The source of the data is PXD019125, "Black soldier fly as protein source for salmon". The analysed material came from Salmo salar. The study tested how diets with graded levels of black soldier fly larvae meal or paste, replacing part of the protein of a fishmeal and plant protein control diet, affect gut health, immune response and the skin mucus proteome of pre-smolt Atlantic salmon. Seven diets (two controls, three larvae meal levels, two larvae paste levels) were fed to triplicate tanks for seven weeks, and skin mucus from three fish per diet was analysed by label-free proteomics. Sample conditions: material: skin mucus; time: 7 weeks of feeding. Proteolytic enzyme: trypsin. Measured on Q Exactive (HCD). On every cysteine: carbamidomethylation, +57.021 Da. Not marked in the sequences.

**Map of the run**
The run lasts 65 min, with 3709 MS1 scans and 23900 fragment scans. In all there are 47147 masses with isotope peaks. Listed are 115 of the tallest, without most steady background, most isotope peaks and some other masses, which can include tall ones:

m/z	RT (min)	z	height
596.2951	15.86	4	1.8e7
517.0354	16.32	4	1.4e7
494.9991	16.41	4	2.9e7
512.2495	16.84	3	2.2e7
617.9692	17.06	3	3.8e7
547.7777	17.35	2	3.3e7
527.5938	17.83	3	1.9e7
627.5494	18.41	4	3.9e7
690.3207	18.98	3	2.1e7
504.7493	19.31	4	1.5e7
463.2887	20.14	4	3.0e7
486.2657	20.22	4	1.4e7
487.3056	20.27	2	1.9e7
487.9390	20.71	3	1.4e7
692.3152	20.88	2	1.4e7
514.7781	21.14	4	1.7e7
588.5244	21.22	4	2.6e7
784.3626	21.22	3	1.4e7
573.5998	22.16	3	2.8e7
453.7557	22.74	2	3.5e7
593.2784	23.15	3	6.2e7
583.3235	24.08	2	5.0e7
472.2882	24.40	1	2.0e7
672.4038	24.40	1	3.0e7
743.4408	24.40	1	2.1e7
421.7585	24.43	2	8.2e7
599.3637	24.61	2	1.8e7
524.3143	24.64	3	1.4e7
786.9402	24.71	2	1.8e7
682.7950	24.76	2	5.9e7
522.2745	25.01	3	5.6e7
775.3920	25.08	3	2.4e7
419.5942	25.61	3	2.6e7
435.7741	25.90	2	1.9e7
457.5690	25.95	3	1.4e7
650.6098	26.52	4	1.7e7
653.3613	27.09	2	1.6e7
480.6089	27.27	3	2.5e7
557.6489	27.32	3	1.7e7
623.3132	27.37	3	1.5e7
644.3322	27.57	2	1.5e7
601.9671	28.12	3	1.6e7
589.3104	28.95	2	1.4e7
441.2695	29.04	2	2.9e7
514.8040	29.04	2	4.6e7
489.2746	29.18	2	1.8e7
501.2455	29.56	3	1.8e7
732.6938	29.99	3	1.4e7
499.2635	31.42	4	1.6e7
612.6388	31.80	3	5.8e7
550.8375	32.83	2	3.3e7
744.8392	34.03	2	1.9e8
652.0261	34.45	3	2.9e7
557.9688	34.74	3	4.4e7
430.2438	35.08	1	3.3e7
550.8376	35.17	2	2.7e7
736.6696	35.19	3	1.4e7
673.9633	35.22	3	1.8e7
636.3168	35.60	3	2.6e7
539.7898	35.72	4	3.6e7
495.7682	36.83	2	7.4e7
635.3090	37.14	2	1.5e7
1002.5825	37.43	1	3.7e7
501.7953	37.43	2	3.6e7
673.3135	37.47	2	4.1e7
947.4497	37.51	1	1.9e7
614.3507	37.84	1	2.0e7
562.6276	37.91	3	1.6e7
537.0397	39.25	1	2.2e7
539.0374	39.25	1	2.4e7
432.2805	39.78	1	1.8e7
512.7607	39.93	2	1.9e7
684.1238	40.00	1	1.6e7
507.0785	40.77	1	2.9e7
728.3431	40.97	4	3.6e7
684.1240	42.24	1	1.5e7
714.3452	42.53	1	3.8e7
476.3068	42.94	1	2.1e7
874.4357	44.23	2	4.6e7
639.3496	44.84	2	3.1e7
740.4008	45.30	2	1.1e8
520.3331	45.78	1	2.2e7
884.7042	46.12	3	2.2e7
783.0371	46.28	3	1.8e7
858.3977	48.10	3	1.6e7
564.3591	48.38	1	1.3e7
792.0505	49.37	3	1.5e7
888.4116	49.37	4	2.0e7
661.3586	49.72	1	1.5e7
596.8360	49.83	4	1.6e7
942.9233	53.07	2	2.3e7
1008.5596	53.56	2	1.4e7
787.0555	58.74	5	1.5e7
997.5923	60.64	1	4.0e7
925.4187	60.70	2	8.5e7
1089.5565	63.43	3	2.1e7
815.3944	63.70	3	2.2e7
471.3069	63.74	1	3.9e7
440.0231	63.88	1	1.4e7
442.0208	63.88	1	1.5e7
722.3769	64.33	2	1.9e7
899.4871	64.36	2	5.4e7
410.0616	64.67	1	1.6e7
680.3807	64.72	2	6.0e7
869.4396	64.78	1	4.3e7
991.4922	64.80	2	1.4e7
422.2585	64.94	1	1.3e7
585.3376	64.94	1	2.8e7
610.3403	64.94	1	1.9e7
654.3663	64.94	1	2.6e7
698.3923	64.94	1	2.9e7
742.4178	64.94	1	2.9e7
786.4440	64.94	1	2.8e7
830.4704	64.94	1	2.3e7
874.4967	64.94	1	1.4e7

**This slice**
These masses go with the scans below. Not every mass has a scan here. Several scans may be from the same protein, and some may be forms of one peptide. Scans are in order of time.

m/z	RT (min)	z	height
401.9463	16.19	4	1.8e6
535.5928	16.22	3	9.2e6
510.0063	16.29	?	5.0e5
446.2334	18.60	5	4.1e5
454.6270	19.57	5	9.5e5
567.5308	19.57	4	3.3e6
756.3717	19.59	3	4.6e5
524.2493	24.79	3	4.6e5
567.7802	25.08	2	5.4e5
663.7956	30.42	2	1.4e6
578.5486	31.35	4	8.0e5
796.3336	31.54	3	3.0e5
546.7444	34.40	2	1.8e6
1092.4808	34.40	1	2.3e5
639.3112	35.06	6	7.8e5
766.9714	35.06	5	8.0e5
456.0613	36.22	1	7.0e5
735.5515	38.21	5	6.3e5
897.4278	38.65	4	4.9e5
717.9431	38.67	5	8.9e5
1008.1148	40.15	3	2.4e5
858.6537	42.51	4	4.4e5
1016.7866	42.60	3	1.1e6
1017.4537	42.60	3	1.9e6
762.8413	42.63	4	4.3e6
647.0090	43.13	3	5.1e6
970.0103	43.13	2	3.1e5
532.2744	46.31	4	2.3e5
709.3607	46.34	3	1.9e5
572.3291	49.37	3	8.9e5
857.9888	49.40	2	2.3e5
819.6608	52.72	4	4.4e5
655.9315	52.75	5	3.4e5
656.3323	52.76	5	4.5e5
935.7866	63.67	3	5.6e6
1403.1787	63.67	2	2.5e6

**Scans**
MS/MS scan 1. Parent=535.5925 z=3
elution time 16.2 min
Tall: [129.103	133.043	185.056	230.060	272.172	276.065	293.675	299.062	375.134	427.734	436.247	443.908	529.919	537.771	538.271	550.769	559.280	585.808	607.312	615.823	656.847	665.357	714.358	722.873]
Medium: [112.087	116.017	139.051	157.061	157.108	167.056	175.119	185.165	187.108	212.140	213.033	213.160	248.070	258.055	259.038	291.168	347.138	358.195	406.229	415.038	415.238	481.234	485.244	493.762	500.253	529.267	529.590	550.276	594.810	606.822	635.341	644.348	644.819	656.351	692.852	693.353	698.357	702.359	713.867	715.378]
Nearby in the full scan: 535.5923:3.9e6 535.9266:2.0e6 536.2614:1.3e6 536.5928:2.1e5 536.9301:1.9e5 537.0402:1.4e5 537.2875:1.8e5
Best hit: CDVIMDRETGRPR
ID confidence: 0.99
Source protein: Cold-inducible RNA-binding protein (CIRBP, B5RI95)
Marked peaks: y_1 +R (175.119) | y_2 +P (272.172) | y_5(2+) +TGR (293.675) | y_6 +E (715.378) | y_6(2+) (358.195) | y_7(2+) +R (436.247) | y_8(2+) +D (493.762) | y_9(2+) +M (559.280) | y_10(2+) +I (615.823) | y_11(2+) +V (665.357) | y_11(3+) (443.908) | y_12(2+) +D (722.873) | b_2 +CD (276.065) | b_3 +V (375.134) | y_1-H2O (157.108) | y_6-NH3 (698.357) | y_7-NH3(2+) (427.734) | y_8-NH3(2+) (485.244) | y_9-H2O(2+) (550.276) | y_9-NH3(2+) (550.769) | y_10-H2O(2+) (606.822) | y_10-NH3(2+) (607.312) | y_11-H2O(2+) (656.351) | y_11-NH3(2+) (656.847) | y_12-H2O(2+) (713.867) | y_12-NH3(2+) (714.358) | b_2-H2O (258.055) | a_1 (133.043) | a_2 (248.070) | a_3 (347.138) | p-H2O(3+) (529.590) | p-NH3(3+) (529.919) | int VI-CO (185.165) | int VI (213.160) | immonium R-NH3 (112.087)

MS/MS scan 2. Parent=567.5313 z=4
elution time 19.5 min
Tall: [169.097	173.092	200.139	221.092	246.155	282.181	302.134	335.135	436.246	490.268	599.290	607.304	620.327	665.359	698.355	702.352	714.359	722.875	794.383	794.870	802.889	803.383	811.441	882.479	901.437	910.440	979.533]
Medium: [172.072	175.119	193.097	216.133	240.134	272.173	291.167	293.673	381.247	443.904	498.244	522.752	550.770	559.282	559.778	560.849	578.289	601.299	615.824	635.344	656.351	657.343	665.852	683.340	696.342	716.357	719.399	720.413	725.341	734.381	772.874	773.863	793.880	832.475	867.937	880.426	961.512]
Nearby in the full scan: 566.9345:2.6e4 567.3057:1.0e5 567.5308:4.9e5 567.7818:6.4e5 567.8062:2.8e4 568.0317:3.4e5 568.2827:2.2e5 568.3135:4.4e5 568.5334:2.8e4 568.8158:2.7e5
Relative to scan 1, this peptide measures about 662.34 Da heavier. Shared peaks include scan 1's y_2, y_5(2+), y_7(2+), y_9(2+), y_10(2+), y_11(2+), y_11(3+) and y_12(2+).
Best hit: YGNISKCDVIMDRETGRPR
ID confidence: 0.99
Source protein: Cold-inducible RNA-binding protein (CIRBP, B5RI95)
Marked peaks: y_1 +R (175.119) | y_2 +P (272.173) | y_5(2+) +TGR (293.673) | y_7(2+) +RE (436.246) | y_7(3+) (291.167) | y_9(2+) +MD (559.282) | y_10(2+) +I (615.824) | y_11(2+) +V (665.359) | y_11(3+) (443.904) | y_12(2+) +D (722.875) | y_13(2+) +C (802.889) | y_14(3+) +K (578.289) | y_15(2+) +S (910.440) | y_15(3+) (607.304) | b_2 +YG (221.092) | b_3 +N (335.135) | y_6-NH3 (698.355) | y_9-NH3(2+) (550.770) | y_11-H2O(2+) (656.351) | y_12-NH3(2+) (714.359) | y_13-H2O(2+) (793.880) | y_13-NH3(2+) (794.383) | y_15-H2O(2+) (901.437) | a_2 (193.097) | y_13(2+) isotope (803.383)
Probably co-isolated: GVPALVTHDAR [z=2] - y_2 (246.155) | y_4 (498.244) | y_5 (599.290) | y_7 (811.441) | y_8 (882.479) | b_10 (961.512) | y_9 (979.533)

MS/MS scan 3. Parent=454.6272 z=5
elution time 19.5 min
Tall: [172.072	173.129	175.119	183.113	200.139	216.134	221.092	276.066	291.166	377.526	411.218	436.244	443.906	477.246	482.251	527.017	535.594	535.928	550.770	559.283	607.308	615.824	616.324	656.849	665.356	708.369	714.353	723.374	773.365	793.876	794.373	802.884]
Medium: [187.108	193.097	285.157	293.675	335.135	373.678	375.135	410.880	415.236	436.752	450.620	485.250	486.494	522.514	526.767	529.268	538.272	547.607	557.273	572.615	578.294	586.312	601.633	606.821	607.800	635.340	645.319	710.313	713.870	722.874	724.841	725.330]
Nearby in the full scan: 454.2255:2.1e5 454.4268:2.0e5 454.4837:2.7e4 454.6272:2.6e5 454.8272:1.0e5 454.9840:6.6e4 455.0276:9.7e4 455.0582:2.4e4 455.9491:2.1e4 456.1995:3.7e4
Best hit: YGNISKCDVIMDRETGRPR at M+2
ID confidence: 0.99
Source protein: Cold-inducible RNA-binding protein (CIRBP, B5RI95)
Marked peaks: y_1 +R (175.119) | y_5(2+) (293.675) | y_7(2+) +RE (436.244) | y_7(3+) (291.166) | y_9(2+) +MD (559.283) | y_10(2+) +I (615.824) | y_10(3+) (410.880) | y_11(2+) +V (665.356) | y_11(3+) (443.906) | y_12(2+) +D (722.874) | y_12(3+) (482.251) | y_13(2+) +C (802.884) | y_13(3+) (535.594) | y_14(3+) +K (578.294) | y_15(3+) +S (607.308) | b_2 +YG (221.092) | b_3 +N (335.135) | y_5-NH3(2+) (285.157) | y_8-NH3(2+) (485.250) | y_9-NH3(2+) (550.770) | y_10-H2O(2+) (606.821) | y_11-NH3(2+) (656.849) | y_12-H2O(2+) (713.870) | y_12-NH3(2+) (714.353) | y_13-H2O(2+) (793.876) | y_13-NH3(2+) (794.373) | a_2 (193.097) | p-H2O(5+) (450.620) | int GN (172.072) | int SK (216.134) | int CD (276.066) | int CDV (375.135) | y_10(3+) isotope (411.218) | y_13(3+) isotope (535.928) | y_10(2+) isotope (616.324) | y_12(2+) isotope (723.374)

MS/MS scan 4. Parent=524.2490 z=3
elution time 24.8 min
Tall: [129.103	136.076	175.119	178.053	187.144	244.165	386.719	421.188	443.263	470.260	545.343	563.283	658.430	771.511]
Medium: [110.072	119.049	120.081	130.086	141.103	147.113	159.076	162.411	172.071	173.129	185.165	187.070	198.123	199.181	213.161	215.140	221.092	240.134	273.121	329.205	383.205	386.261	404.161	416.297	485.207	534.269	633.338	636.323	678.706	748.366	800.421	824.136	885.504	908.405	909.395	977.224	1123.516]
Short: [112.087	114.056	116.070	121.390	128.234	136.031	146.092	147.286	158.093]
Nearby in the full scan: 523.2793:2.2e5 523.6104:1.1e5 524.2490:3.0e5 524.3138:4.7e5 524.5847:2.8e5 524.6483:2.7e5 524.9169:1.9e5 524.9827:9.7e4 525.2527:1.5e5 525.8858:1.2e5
Best hit: YGNISKCDVIMDR
ID confidence: 0.99
Source protein: Cold-inducible RNA-binding protein (CIRBP, B5RI95)
Marked peaks: y_1 +R (175.119) | y_3 +MD (421.188) | y_4 +I (534.269) | y_5 +V (633.338) | y_6 +D (748.366) | y_7 +C (908.405) | y_9 +SK (1123.516) | b_2 +YG (221.092) | y_1-NH3 (158.093) | y_2-NH3 (273.121) | y_3-NH3 (404.161) | int NISK (443.263) | immonium R-NH3 (112.087) | immonium Y (136.076)

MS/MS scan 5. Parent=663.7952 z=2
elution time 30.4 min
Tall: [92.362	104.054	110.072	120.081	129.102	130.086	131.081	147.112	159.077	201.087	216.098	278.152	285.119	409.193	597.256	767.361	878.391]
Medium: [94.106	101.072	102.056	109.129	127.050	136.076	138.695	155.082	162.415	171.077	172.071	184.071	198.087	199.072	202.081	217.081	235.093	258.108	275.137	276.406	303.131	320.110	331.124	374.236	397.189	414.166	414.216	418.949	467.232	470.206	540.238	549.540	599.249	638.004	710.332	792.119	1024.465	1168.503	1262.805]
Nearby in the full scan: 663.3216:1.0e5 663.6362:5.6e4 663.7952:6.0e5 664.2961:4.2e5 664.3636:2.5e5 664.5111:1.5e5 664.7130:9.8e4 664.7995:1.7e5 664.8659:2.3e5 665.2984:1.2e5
Best hit: TGGSEQGLGMMMK
ID confidence: 0.99
Source protein: Protein S100-A13 (LOC106569874, A0A1S3M1Y7)
Marked peaks: y_1 +K (147.112) | y_2 +M (278.152) | y_3 +M (409.193) | y_4 +M (540.238) | y_5 +G (597.256) | y_6 +L (710.332) | y_7 +G (767.361) | y_9 +EQ (1024.465) | y_11 +GS (1168.503) | b_2 +TG (159.077) | b_3 +G (216.098) | b_4 +S (303.131) | y_1-H2O (129.102) | y_1-NH3 (130.086) | y_8-NH3 (878.391) | b_3-H2O (198.087) | b_4-H2O (285.119) | b_5-H2O (414.166) | b_7-H2O (599.249) | a_2 (131.081) | a_4 (275.137) | int GGS-H2O (184.071) | int SE-H2O (199.072) | int GGS (202.081) | int SE (217.081) | int EQ (258.108) | int GMM (320.110) | int GGSE (331.124) | immonium Q (101.072) | immonium E (102.056) | immonium M (104.054)

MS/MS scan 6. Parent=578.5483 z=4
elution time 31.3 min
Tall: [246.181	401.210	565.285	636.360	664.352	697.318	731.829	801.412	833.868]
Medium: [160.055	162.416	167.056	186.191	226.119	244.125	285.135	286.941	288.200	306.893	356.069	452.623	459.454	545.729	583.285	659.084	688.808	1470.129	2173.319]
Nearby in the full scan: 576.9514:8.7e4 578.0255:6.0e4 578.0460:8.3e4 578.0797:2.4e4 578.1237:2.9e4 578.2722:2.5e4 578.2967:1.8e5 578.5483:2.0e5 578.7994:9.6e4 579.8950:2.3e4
Best hit: RGFGFVHFTDNDSADKAVVVK at M+2
ID confidence: 0.90
Source protein: Heterogeneous nuclear ribonucleoprotein A0 (LOC106611976, A0ABM3F9M0)
Marked peaks: y_2 +VK (246.181) | b_5 (565.285) | b_6 +V (664.352) | b_7 +H (801.412) | b_7(2+) (401.210) | b_12(2+) (697.318) | b_15(2+) +SAD (833.868) | b_12-NH3(2+) (688.808) | b_13-H2O(2+) (731.829) | a_6 (636.360) | int HF (285.135)

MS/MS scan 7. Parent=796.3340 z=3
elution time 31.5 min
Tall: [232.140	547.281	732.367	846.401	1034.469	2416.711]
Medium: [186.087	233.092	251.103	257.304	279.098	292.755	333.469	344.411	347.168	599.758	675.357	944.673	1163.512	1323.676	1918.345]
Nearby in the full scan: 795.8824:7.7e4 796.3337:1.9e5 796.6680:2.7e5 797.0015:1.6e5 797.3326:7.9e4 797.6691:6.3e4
Best hit: YDNAEDAKDAMEGMNGQSLDGR
ID confidence: 0.90
Source protein: a variant or close relative of Cold-inducible RNA-binding protein (CIRBP, B5RI95)
Marked peaks: y_2 +GR (232.140) | y_3 +D (347.168) | y_5 +SL (547.281) | y_7 +GQ (732.367) | y_8 +N (846.401) | y_10 +GM (1034.469) | y_11 +E (1163.512) | b_2 +YD (279.098) | a_2 (251.103) | int NA (186.087)

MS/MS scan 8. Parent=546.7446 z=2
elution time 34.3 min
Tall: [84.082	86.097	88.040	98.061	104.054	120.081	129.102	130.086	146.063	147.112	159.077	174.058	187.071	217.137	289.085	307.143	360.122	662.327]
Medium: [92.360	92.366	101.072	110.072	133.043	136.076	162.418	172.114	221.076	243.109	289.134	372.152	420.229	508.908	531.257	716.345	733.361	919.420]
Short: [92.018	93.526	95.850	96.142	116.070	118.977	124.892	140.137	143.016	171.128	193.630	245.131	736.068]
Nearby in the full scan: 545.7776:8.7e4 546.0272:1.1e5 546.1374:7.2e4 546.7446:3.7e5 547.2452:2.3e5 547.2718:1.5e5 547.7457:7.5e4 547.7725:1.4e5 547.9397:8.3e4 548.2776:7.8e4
Best hit: [Acetyl]-MDAANQLCK
ID confidence: 0.99
Source protein: Heterogeneous nuclear ribonucleoprotein A0 (LOC106611976, A0ABM3F9M0)
Marked peaks: y_1 +K (147.112) | y_2 +C (307.143) | y_3 +L (420.229) | y_5 +NQ (662.327) | y_6 +A (733.361) | y_8 +DA (919.420) | b_1 +[Acetyl]-M (174.058) | b_2 +D (289.085) | b_3 +A (360.122) | y_1-H2O (129.102) | y_1-NH3 (130.086) | y_2-H2O (289.134) | y_4-NH3 (531.257) | y_6-NH3 (716.345) | a_1 (146.063) | int DA-CO (159.077) | int DA (187.071) | int NQ (243.109) | int DAAN (372.152) | immonium K-NH3 (84.082) | immonium L/I (86.097) | immonium D (88.040) | immonium Q (101.072) | immonium M (104.054) | immonium C(cam) (133.043)

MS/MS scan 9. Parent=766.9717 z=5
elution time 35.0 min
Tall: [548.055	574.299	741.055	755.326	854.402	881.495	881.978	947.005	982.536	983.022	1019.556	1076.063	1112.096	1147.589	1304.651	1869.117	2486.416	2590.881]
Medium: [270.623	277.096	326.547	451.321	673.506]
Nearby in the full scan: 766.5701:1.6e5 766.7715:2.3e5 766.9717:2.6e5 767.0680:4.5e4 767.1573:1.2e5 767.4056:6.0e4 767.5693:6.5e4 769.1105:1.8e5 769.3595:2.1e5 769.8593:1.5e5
Best hit: SRCFGFVTYSSGEEADAAMAARPHVVDGTNVELKR at M+3
ID confidence: 0.60
Source protein: Heterogeneous nuclear ribonucleoprotein A0 (LOC106611976, A0ABM3F9M0), if the peptide is right
Marked peaks: y_16(2+) (881.495) | y_17(2+) +M (947.005) | y_18(2+) +A (982.536) | y_21(3+) +ADA (741.055) | b_6 (755.326) | b_7 +V (854.402)

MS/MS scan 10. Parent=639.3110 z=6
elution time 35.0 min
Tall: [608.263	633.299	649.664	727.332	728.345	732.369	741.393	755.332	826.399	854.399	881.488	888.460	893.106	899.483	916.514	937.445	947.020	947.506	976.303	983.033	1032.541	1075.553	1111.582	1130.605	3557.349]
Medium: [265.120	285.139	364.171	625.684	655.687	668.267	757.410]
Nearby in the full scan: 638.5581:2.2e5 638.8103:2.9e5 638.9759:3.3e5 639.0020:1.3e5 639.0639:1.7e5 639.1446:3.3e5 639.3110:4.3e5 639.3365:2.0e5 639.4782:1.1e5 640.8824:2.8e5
Best hit: SRCFGFVTYSSGEEADAAMAARPHVVDGTNVELKR at M+3
ID confidence: 0.60
Source protein: Heterogeneous nuclear ribonucleoprotein A0 (LOC106611976, A0ABM3F9M0), if the peptide is right
Marked peaks: y_8 (916.514) | y_10 +VD (1130.605) | y_16(2+) (881.488) | y_17(2+) +M (947.020) | y_20(2+) +DAA (1075.553) | b_5 (608.263) | b_6 +F (755.332) | b_7 +V (854.399) | y_8-NH3 (899.483) | b_8-H2O (937.445) | a_6 (727.332) | a_7 (826.399) | int TY (265.120)

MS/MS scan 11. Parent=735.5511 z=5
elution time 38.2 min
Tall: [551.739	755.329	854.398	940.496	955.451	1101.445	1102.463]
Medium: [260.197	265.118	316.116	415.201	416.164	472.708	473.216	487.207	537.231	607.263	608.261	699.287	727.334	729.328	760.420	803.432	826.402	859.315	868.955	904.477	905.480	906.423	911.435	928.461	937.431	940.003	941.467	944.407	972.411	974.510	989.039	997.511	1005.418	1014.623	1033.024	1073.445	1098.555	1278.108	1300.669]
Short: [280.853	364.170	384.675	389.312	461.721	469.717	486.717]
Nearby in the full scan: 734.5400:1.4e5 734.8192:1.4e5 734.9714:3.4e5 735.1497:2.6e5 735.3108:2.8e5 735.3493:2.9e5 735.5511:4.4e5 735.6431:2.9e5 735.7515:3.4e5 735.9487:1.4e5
Best hit: SRCFGFVTYSSGEEADAAMAARPHVVDGTNVELK at M+2
ID confidence: 0.90
Source protein: Heterogeneous nuclear ribonucleoprotein A0 (LOC106611976, A0ABM3F9M0)
Marked peaks: y_2 +LK (260.197) | y_7 (760.420) | y_9 +VD (974.510) | y_15(2+) (803.432) | y_16(2+) +M (868.955) | y_17(2+) +A (904.477) | y_18(2+) +A (940.003) | y_19(2+) +D (997.511) | y_20(2+) +A (1033.024) | y_26(3+) (906.423) | b_5 (608.261) | b_6 +F (755.329) | b_7 +V (854.398) | b_8 +T (955.451) | b_8-H2O (937.431) | b_8-NH3(2+) (469.717) | a_6 (727.334) | a_7 (826.402) | int GEE (316.116) | y_18(2+) isotope (940.496)

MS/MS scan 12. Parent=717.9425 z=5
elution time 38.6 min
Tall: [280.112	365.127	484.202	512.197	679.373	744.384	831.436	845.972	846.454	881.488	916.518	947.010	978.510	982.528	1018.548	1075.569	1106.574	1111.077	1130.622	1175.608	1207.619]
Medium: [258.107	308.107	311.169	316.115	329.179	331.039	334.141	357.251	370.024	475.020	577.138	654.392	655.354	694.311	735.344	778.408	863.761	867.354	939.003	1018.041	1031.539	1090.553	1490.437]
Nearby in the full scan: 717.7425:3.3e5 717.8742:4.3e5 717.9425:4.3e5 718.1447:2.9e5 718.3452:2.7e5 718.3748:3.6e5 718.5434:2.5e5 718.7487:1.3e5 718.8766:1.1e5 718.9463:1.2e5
Best hit: CFGFVTYSSGEEADAAMAARPHVVDGTNVELKR at M+1
ID confidence: 0.90
Source protein: Heterogeneous nuclear ribonucleoprotein A0 (LOC106611976, A0ABM3F9M0)
Marked peaks: y_8 (916.518) | y_9 +D (1031.539) | y_10 +V (1130.622) | y_15(2+) (845.972) | y_16(2+) +A (881.488) | y_17(2+) +M (947.010) | y_18(2+) +A (982.528) | y_18(3+) (655.354) | y_19(2+) +A (1018.041) | y_20(2+) +D (1075.569) | y_21(2+) +A (1111.077) | y_22(2+) +E (1175.608) | b_2 +CF (308.107) | b_3 +G (365.127) | b_4 +F (512.197) | a_2 (280.112) | a_4 (484.202) | int ADA (258.107) | int GEE (316.115) | y_19(2+) isotope (1018.548)

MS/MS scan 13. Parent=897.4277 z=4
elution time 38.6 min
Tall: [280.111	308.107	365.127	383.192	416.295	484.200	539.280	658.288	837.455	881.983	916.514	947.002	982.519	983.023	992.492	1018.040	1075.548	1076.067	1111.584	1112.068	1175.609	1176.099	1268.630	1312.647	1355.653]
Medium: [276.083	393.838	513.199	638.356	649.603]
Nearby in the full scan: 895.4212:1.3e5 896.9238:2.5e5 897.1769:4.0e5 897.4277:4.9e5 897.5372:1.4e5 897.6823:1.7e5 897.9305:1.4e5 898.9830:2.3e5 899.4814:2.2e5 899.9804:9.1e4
Best hit: CFGFVTYSSGEEADAAMAARPHVVDGTNVELKR at M+2
ID confidence: 0.90
Source protein: Heterogeneous nuclear ribonucleoprotein A0 (LOC106611976, A0ABM3F9M0)
Marked peaks: y_3 +LKR (416.295) | y_8 (916.514) | y_17(2+) (947.002) | y_18(2+) +A (982.519) | y_19(2+) +A (1018.040) | y_20(2+) +D (1075.548) | y_22(2+) +EA (1175.609) | y_24(2+) +GE (1268.630) | y_26(2+) +SS (1355.653) | b_2 +CF (308.107) | b_3 +G (365.127) | y_15-NH3(2+) (837.455) | a_2 (280.111) | y_18(2+) isotope (983.023)

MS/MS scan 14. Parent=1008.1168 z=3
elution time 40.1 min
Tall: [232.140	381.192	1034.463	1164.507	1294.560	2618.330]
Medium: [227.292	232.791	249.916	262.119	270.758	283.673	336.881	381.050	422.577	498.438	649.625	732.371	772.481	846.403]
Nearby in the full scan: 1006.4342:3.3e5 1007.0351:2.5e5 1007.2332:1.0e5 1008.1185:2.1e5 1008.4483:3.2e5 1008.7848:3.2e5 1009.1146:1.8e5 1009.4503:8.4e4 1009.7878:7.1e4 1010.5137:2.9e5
Relative to scan 7, the neutral mass is about 635.35 Da heavier. Shared peaks include that scan's y_2, y_7, y_8 and y_10.
Best hit: GFGFVKYDNAEDAKDAMEGMNGQSLDGR
ID confidence: 0.60
Source protein: a variant or close relative of Cold-inducible RNA-binding protein (CIRBP, B5RI95), if the peptide is right
Marked peaks: y_2 +GR (232.140) | y_7 (732.371) | y_8 +N (846.403) | y_10 +GM (1034.463) | y_12 +ME (1294.560) | b_3 +GFG (262.119)

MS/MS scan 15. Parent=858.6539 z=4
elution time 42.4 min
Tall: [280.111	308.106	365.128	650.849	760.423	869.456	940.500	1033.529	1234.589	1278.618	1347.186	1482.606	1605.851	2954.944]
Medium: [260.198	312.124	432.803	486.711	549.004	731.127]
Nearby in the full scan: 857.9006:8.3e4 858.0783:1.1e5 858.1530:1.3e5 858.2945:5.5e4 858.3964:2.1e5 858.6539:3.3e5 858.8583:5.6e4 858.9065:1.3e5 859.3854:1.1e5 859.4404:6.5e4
Best hit: CFGFVTYSSGEEADAAMAARPHVVDGTN[Deamidated]VELK at M+2
ID confidence: 0.35
Other contenders: CFGFVTYSSGEEADAAMAARPHVVDGTNVELK at M+3 0.25
A deamidated peptide is hard to tell from a heavier isotope of the unmodified one.
Source protein: Heterogeneous nuclear ribonucleoprotein A0 (LOC106611976, A0ABM3F9M0), if the peptide is right
Marked peaks (top candidate): y_2 +LK (260.198) | y_16(2+) (869.456) | y_18(2+) +AA (940.500) | y_20(2+) +AD (1033.529) | y_24(2+) (1234.589) | b_2 +CF (308.106) | b_3 +G (365.128) | a_2 (280.111)

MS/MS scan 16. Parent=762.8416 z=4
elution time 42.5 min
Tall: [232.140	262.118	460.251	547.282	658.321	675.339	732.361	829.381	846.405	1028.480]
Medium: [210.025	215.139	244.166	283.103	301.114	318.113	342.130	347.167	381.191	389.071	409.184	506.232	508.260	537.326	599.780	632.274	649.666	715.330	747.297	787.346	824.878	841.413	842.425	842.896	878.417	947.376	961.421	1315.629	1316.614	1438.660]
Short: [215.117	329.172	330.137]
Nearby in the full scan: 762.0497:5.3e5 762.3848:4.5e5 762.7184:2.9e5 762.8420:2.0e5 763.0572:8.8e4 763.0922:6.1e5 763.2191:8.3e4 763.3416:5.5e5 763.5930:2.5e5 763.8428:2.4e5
Best hit: GFGFVKYDNPEDAKDAMDAMNGQSLDGR
ID confidence: 0.90
Source protein: Cold-inducible RNA-binding protein (CIRBP, B5RI95)
Marked peaks: y_2 +GR (232.140) | y_3 +D (347.167) | y_4 +L (460.251) | y_5 +S (547.282) | y_6 +Q (675.339) | y_7 +G (732.361) | y_8 +N (846.405) | b_3 +GFG (262.118) | b_4 +F (409.184) | b_9 (1028.480) | y_3-NH3 (330.137) | y_6-H2O(2+) (329.172) | y_7-NH3 (715.330) | y_8-NH3 (829.381) | b_9-NH3(2+) (506.232) | a_4 (381.191) | int DAM (318.113) | int PED (342.130)

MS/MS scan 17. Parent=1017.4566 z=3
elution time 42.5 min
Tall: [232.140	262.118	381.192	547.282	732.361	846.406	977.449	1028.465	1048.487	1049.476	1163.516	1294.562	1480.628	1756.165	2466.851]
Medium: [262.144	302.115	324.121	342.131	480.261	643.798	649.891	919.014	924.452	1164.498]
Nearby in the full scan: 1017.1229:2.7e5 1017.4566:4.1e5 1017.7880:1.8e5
Best hit: GFGFVKYDNPEDAKDAMDAMNGQSLDGR at M+2
ID confidence: 0.90
Source protein: Cold-inducible RNA-binding protein (CIRBP, B5RI95)
Marked peaks: y_2 +GR (232.140) | y_5 +SLD (547.282) | y_7 +GQ (732.361) | y_8 +N (846.406) | y_9 +M (977.449) | y_10 +A (1048.487) | y_11 +D (1163.516) | y_12 +M (1294.562) | y_14 +DA (1480.628) | b_3 +GFG (262.118) | b_9 (1028.465) | int PED-H2O (324.121) | int PED (342.131)

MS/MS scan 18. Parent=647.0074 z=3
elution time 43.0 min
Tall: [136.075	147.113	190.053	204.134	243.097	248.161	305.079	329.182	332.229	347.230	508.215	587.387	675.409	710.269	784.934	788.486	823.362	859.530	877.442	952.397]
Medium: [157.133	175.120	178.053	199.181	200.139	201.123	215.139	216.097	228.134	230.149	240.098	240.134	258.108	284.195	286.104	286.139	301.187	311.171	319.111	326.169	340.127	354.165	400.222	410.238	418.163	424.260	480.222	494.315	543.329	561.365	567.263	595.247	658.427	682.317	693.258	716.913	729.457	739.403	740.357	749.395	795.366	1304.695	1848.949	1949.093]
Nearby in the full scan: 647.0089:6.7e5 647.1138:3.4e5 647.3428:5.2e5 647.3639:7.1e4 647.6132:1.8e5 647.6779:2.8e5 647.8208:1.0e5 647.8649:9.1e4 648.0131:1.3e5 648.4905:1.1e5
Best hit: [Acetyl]-AEQHSDLEKAINTLVTK
ID confidence: 0.99
Source protein: Protein S100-A13 (LOC106569874, A0A1S3M1Y7)
Marked peaks: y_1 +K (147.113) | y_2 +T (248.161) | y_3 +V (347.230) | y_5 +TL (561.365) | y_6 +N (675.409) | y_7 +I (788.486) | y_8 +A (859.530) | y_9(2+) +K (494.315) | y_14(2+) (784.934) | b_2 +[Acetyl]-AE (243.097) | b_4 +QH (508.215) | b_5 +S (595.247) | b_6 +D (710.269) | b_7 +L (823.362) | b_8 +E (952.397) | b_13(2+) (740.357) | y_2-H2O (230.149) | b_6-NH3 (693.258) | b_10-H2O(2+) (567.263) | a_4 (480.222) | a_7 (795.366) | int KA (200.139) | int VT (201.123) | int TL (215.139) | int NT (216.097) | int IN (228.134) | int EQ-H2O (240.098) | int EQ (258.108) | int EKA-H2O (311.171) | int EKA (329.182) | int HSD (340.127) | int AINT (400.222)

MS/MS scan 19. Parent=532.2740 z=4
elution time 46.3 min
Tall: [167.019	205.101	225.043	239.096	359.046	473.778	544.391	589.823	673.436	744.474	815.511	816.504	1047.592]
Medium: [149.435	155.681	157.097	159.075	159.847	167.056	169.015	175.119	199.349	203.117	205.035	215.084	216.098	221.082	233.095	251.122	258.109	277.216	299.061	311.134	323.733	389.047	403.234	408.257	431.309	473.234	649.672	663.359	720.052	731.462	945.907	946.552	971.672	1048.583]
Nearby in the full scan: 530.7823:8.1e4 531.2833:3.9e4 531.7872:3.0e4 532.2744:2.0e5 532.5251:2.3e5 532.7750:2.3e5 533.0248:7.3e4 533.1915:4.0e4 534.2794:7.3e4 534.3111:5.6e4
Best hit: SATNVEQAFMTMAAEIKKR
ID confidence: 0.99
Source protein: Ras-related protein ORAB-1-like (RAB1A, C0HBJ4)
Marked peaks: y_1 +R (175.119) | y_3 +KK (431.309) | y_4 +I (544.391) | y_5 +E (673.436) | y_6 +A (744.474) | y_7 +A (815.511) | y_7(2+) (408.257) | y_8 +M (946.552) | y_8(2+) (473.778) | y_9 +T (1047.592) | y_10(2+) +M (589.823) | y_11(2+) +F (663.359) | b_2 +SA (159.075) | b_5 +TNV (473.234)

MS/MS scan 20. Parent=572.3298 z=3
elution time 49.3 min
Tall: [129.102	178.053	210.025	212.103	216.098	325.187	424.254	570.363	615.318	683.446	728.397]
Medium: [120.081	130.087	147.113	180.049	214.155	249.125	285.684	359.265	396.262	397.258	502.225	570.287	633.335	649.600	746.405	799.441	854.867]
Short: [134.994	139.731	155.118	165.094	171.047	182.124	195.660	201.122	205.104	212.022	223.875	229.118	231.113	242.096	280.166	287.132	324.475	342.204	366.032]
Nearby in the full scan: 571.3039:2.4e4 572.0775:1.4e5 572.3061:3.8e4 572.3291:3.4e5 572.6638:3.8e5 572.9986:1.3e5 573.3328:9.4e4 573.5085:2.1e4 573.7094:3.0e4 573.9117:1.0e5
Best hit: EFKDLLASQLPNLVK
ID confidence: 0.90
Source protein: Protein S100-A13 (LOC106569874, A0A1S3M1Y7)
Marked peaks: y_1 +K (147.113) | y_3 +LV (359.265) | y_5 +PN (570.363) | y_5(2+) (285.684) | y_6 +L (683.446) | b_6 (746.405) | y_1-H2O (129.102) | y_1-NH3 (130.087) | b_4-H2O (502.225) | b_5-H2O (615.318) | b_6-H2O (728.397) | b_7-H2O (799.441) | a_2 (249.125) | int LPN (325.187) | int DLL (342.204) | int PNLV (424.254) | immonium F (120.081)

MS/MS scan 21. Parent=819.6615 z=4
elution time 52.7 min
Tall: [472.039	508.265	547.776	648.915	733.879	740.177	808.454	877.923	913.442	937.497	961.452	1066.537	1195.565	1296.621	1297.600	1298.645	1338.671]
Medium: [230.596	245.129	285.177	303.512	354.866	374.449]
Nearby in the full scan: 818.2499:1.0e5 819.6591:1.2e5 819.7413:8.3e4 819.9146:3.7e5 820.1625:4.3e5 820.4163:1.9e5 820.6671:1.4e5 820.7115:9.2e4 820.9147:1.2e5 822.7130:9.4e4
Best hit: VSKHPDESTLMLIAAESGLTEEETAKWFR
ID confidence: 0.90
Source protein: Homeodomain-only protein (hopx, A0A1S3ST53)
Marked peaks: y_3 +WFR (508.265) | y_6 +TAK (808.454) | y_7 +E (937.497) | y_8 +E (1066.537) | y_9 +E (1195.565) | y_10 +T (1296.621) | y_12(2+) +GL (733.879) | b_10(2+) (547.776) | b_12 +ML (1338.671) | int LM (245.129)

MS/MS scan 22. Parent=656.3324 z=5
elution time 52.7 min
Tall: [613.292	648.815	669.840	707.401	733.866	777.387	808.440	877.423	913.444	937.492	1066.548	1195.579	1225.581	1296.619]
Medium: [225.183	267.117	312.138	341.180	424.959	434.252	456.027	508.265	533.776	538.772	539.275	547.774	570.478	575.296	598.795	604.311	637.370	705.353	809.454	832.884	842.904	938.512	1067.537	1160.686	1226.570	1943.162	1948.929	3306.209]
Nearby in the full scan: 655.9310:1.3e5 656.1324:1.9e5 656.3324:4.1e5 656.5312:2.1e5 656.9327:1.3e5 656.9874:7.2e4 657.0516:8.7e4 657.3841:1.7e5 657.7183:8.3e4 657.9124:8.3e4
Best hit: VSKHPDESTLMLIAAESGLTEEETAKWFR at M+2
ID confidence: 0.99
Source protein: Homeodomain-only protein (hopx, A0A1S3ST53)
Marked peaks: y_3 +WFR (508.265) | y_5 +AK (707.401) | y_6 +T (808.440) | y_7 +E (937.492) | y_8 +E (1066.548) | y_8(2+) (533.776) | y_9 +E (1195.579) | y_10 +T (1296.619) | y_10(2+) (648.815) | y_11(2+) +L (705.353) | y_12(2+) +G (733.866) | y_13(2+) +S (777.387) | y_15(2+) +AE (877.423) | b_10(2+) (547.774) | b_11 +M (1225.581) | b_11(2+) (613.292) | b_12(2+) +L (669.840) | y_14-H2O(2+) (832.884) | b_4-H2O (434.252) | b_10-H2O(2+) (538.772) | b_10-NH3(2+) (539.275)

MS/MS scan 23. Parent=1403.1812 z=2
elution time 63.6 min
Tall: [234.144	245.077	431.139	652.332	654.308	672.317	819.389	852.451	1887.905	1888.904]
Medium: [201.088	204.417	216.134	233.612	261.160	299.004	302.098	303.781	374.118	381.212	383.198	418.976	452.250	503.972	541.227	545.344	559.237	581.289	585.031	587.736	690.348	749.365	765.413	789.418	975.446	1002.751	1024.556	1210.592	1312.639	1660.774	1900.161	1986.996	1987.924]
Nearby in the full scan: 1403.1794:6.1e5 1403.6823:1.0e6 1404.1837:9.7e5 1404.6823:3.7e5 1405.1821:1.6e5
Best hit: [Acetyl]-SDEGKLFVGGLSFDTTEQSLAEAFSK
ID confidence: 0.99
Source protein: Cold-inducible RNA-binding protein (CIRBP, B5RI95)
Marked peaks: y_2 +SK (234.144) | y_3 +F (381.212) | y_4 +A (452.250) | y_5 +E (581.289) | y_6 +A (652.332) | y_7 +L (765.413) | y_8 +S (852.451) | y_11 +TEQ (1210.592) | y_15 (1660.774) | y_18 +GGL (1887.905) | y_19 +V (1986.996) | b_2 +[Acetyl]-SD (245.077) | b_3 +E (374.118) | b_4 +G (431.139) | b_5 +K (559.237) | b_6 +L (672.317) | b_7 +F (819.389) | b_13(2+) (690.348) | y_2-H2O (216.134) | b_5-H2O (541.227) | b_6-H2O (654.308) | int AE (201.088) | int LF (261.160) | int DEG (302.098) | y_18 isotope (1888.904)

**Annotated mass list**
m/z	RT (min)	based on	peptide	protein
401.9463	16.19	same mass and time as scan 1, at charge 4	CDVIMDRETGRPR	CIRBP
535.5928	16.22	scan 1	CDVIMDRETGRPR	CIRBP
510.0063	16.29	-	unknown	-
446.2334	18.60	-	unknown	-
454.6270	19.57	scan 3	YGNISKCDVIMDRETGRPR at M+2	CIRBP
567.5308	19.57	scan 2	YGNISKCDVIMDRETGRPR	CIRBP
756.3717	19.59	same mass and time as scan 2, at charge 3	YGNISKCDVIMDRETGRPR	CIRBP
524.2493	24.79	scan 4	YGNISKCDVIMDR	CIRBP
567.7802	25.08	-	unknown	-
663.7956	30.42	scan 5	TGGSEQGLGMMMK	Protein S100-A13 (A0A1S3M1Y7)
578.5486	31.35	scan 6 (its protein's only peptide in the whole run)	RGFGFVHFTDNDSADKAVVVK at M+2	Heterogeneous nuclear ribonucleoprotein A0 (A0ABM3F9M0) (rests on one peptide)
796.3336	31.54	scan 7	YDNAEDAKDAMEGMNGQSLDGR	a variant or close relative of CIRBP
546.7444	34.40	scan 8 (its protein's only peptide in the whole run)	[Acetyl]-MDAANQLCK	Heterogeneous nuclear ribonucleoprotein A0 (A0ABM3F9M0) (rests on one peptide)
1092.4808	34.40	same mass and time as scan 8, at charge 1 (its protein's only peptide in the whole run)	[Acetyl]-MDAANQLCK	Heterogeneous nuclear ribonucleoprotein A0 (A0ABM3F9M0) (rests on one peptide)
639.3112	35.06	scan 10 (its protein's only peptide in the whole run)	SRCFGFVTYSSGEEADAAMAARPHVVDGTNVELKR at M+3 (uncertain)	Heterogeneous nuclear ribonucleoprotein A0 (A0ABM3F9M0), if the peptide is right (rests on one peptide)
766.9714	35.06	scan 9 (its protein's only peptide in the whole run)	SRCFGFVTYSSGEEADAAMAARPHVVDGTNVELKR at M+3 (uncertain)	Heterogeneous nuclear ribonucleoprotein A0 (A0ABM3F9M0), if the peptide is right (rests on one peptide)
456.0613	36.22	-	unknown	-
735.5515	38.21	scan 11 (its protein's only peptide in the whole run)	SRCFGFVTYSSGEEADAAMAARPHVVDGTNVELK at M+2	Heterogeneous nuclear ribonucleoprotein A0 (A0ABM3F9M0) (rests on one peptide)
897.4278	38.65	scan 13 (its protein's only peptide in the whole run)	CFGFVTYSSGEEADAAMAARPHVVDGTNVELKR at M+2	Heterogeneous nuclear ribonucleoprotein A0 (A0ABM3F9M0) (rests on one peptide)
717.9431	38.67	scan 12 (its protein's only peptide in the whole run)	CFGFVTYSSGEEADAAMAARPHVVDGTNVELKR at M+1	Heterogeneous nuclear ribonucleoprotein A0 (A0ABM3F9M0) (rests on one peptide)
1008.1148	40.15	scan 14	GFGFVKYDNAEDAKDAMEGMNGQSLDGR (uncertain)	a variant or close relative of CIRBP, if the peptide is right
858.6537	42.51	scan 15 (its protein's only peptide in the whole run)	CFGFVTYSSGEEADAAMAARPHVVDGTN[Deamidated]VELK at M+2 (only a guess)	Heterogeneous nuclear ribonucleoprotein A0 (A0ABM3F9M0), if the peptide is right (rests on one peptide)
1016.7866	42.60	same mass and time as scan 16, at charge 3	GFGFVKYDNPEDAKDAMDAMNGQSLDGR	CIRBP
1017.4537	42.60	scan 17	GFGFVKYDNPEDAKDAMDAMNGQSLDGR at M+2	CIRBP
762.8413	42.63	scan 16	GFGFVKYDNPEDAKDAMDAMNGQSLDGR	CIRBP
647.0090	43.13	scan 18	[Acetyl]-AEQHSDLEKAINTLVTK	Protein S100-A13 (A0A1S3M1Y7)
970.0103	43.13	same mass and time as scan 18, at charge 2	[Acetyl]-AEQHSDLEKAINTLVTK	Protein S100-A13 (A0A1S3M1Y7)
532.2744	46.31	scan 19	SATNVEQAFMTMAAEIKKR	RAB1A
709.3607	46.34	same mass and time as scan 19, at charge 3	SATNVEQAFMTMAAEIKKR	RAB1A
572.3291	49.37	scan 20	EFKDLLASQLPNLVK	Protein S100-A13 (A0A1S3M1Y7)
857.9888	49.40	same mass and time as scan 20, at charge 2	EFKDLLASQLPNLVK	Protein S100-A13 (A0A1S3M1Y7)
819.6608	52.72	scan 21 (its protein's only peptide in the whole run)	VSKHPDESTLMLIAAESGLTEEETAKWFR	hopx (rests on one peptide)
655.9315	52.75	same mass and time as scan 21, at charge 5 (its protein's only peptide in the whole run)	VSKHPDESTLMLIAAESGLTEEETAKWFR	hopx (rests on one peptide)
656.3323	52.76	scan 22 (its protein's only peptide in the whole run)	VSKHPDESTLMLIAAESGLTEEETAKWFR at M+2	hopx (rests on one peptide)
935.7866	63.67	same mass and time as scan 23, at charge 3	[Acetyl]-SDEGKLFVGGLSFDTTEQSLAEAFSK	CIRBP
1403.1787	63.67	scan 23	[Acetyl]-SDEGKLFVGGLSFDTTEQSLAEAFSK	CIRBP

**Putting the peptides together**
- Scans 1, 2, 3, 4, 7, 16, 17 and 23: 6 peptides of Cold-inducible RNA-binding protein (CIRBP, B5RI95) or of its close relatives. Scan 14 may belong here too.
- Scans 5, 18 and 20: 3 peptides of Protein S100-A13 (LOC106569874, A0A1S3M1Y7). These scans cover residues 2-18 and 34-61 of its 103 residues.
- Scans 6, 8, 11, 12 and 13: 4 peptides of Heterogeneous nuclear ribonucleoprotein A0 (LOC106611976, A0ABM3F9M0). These scans cover residues 1-9, 48-82 and 140-160 of its 310 residues. Scans 9, 10 and 15 may belong here too.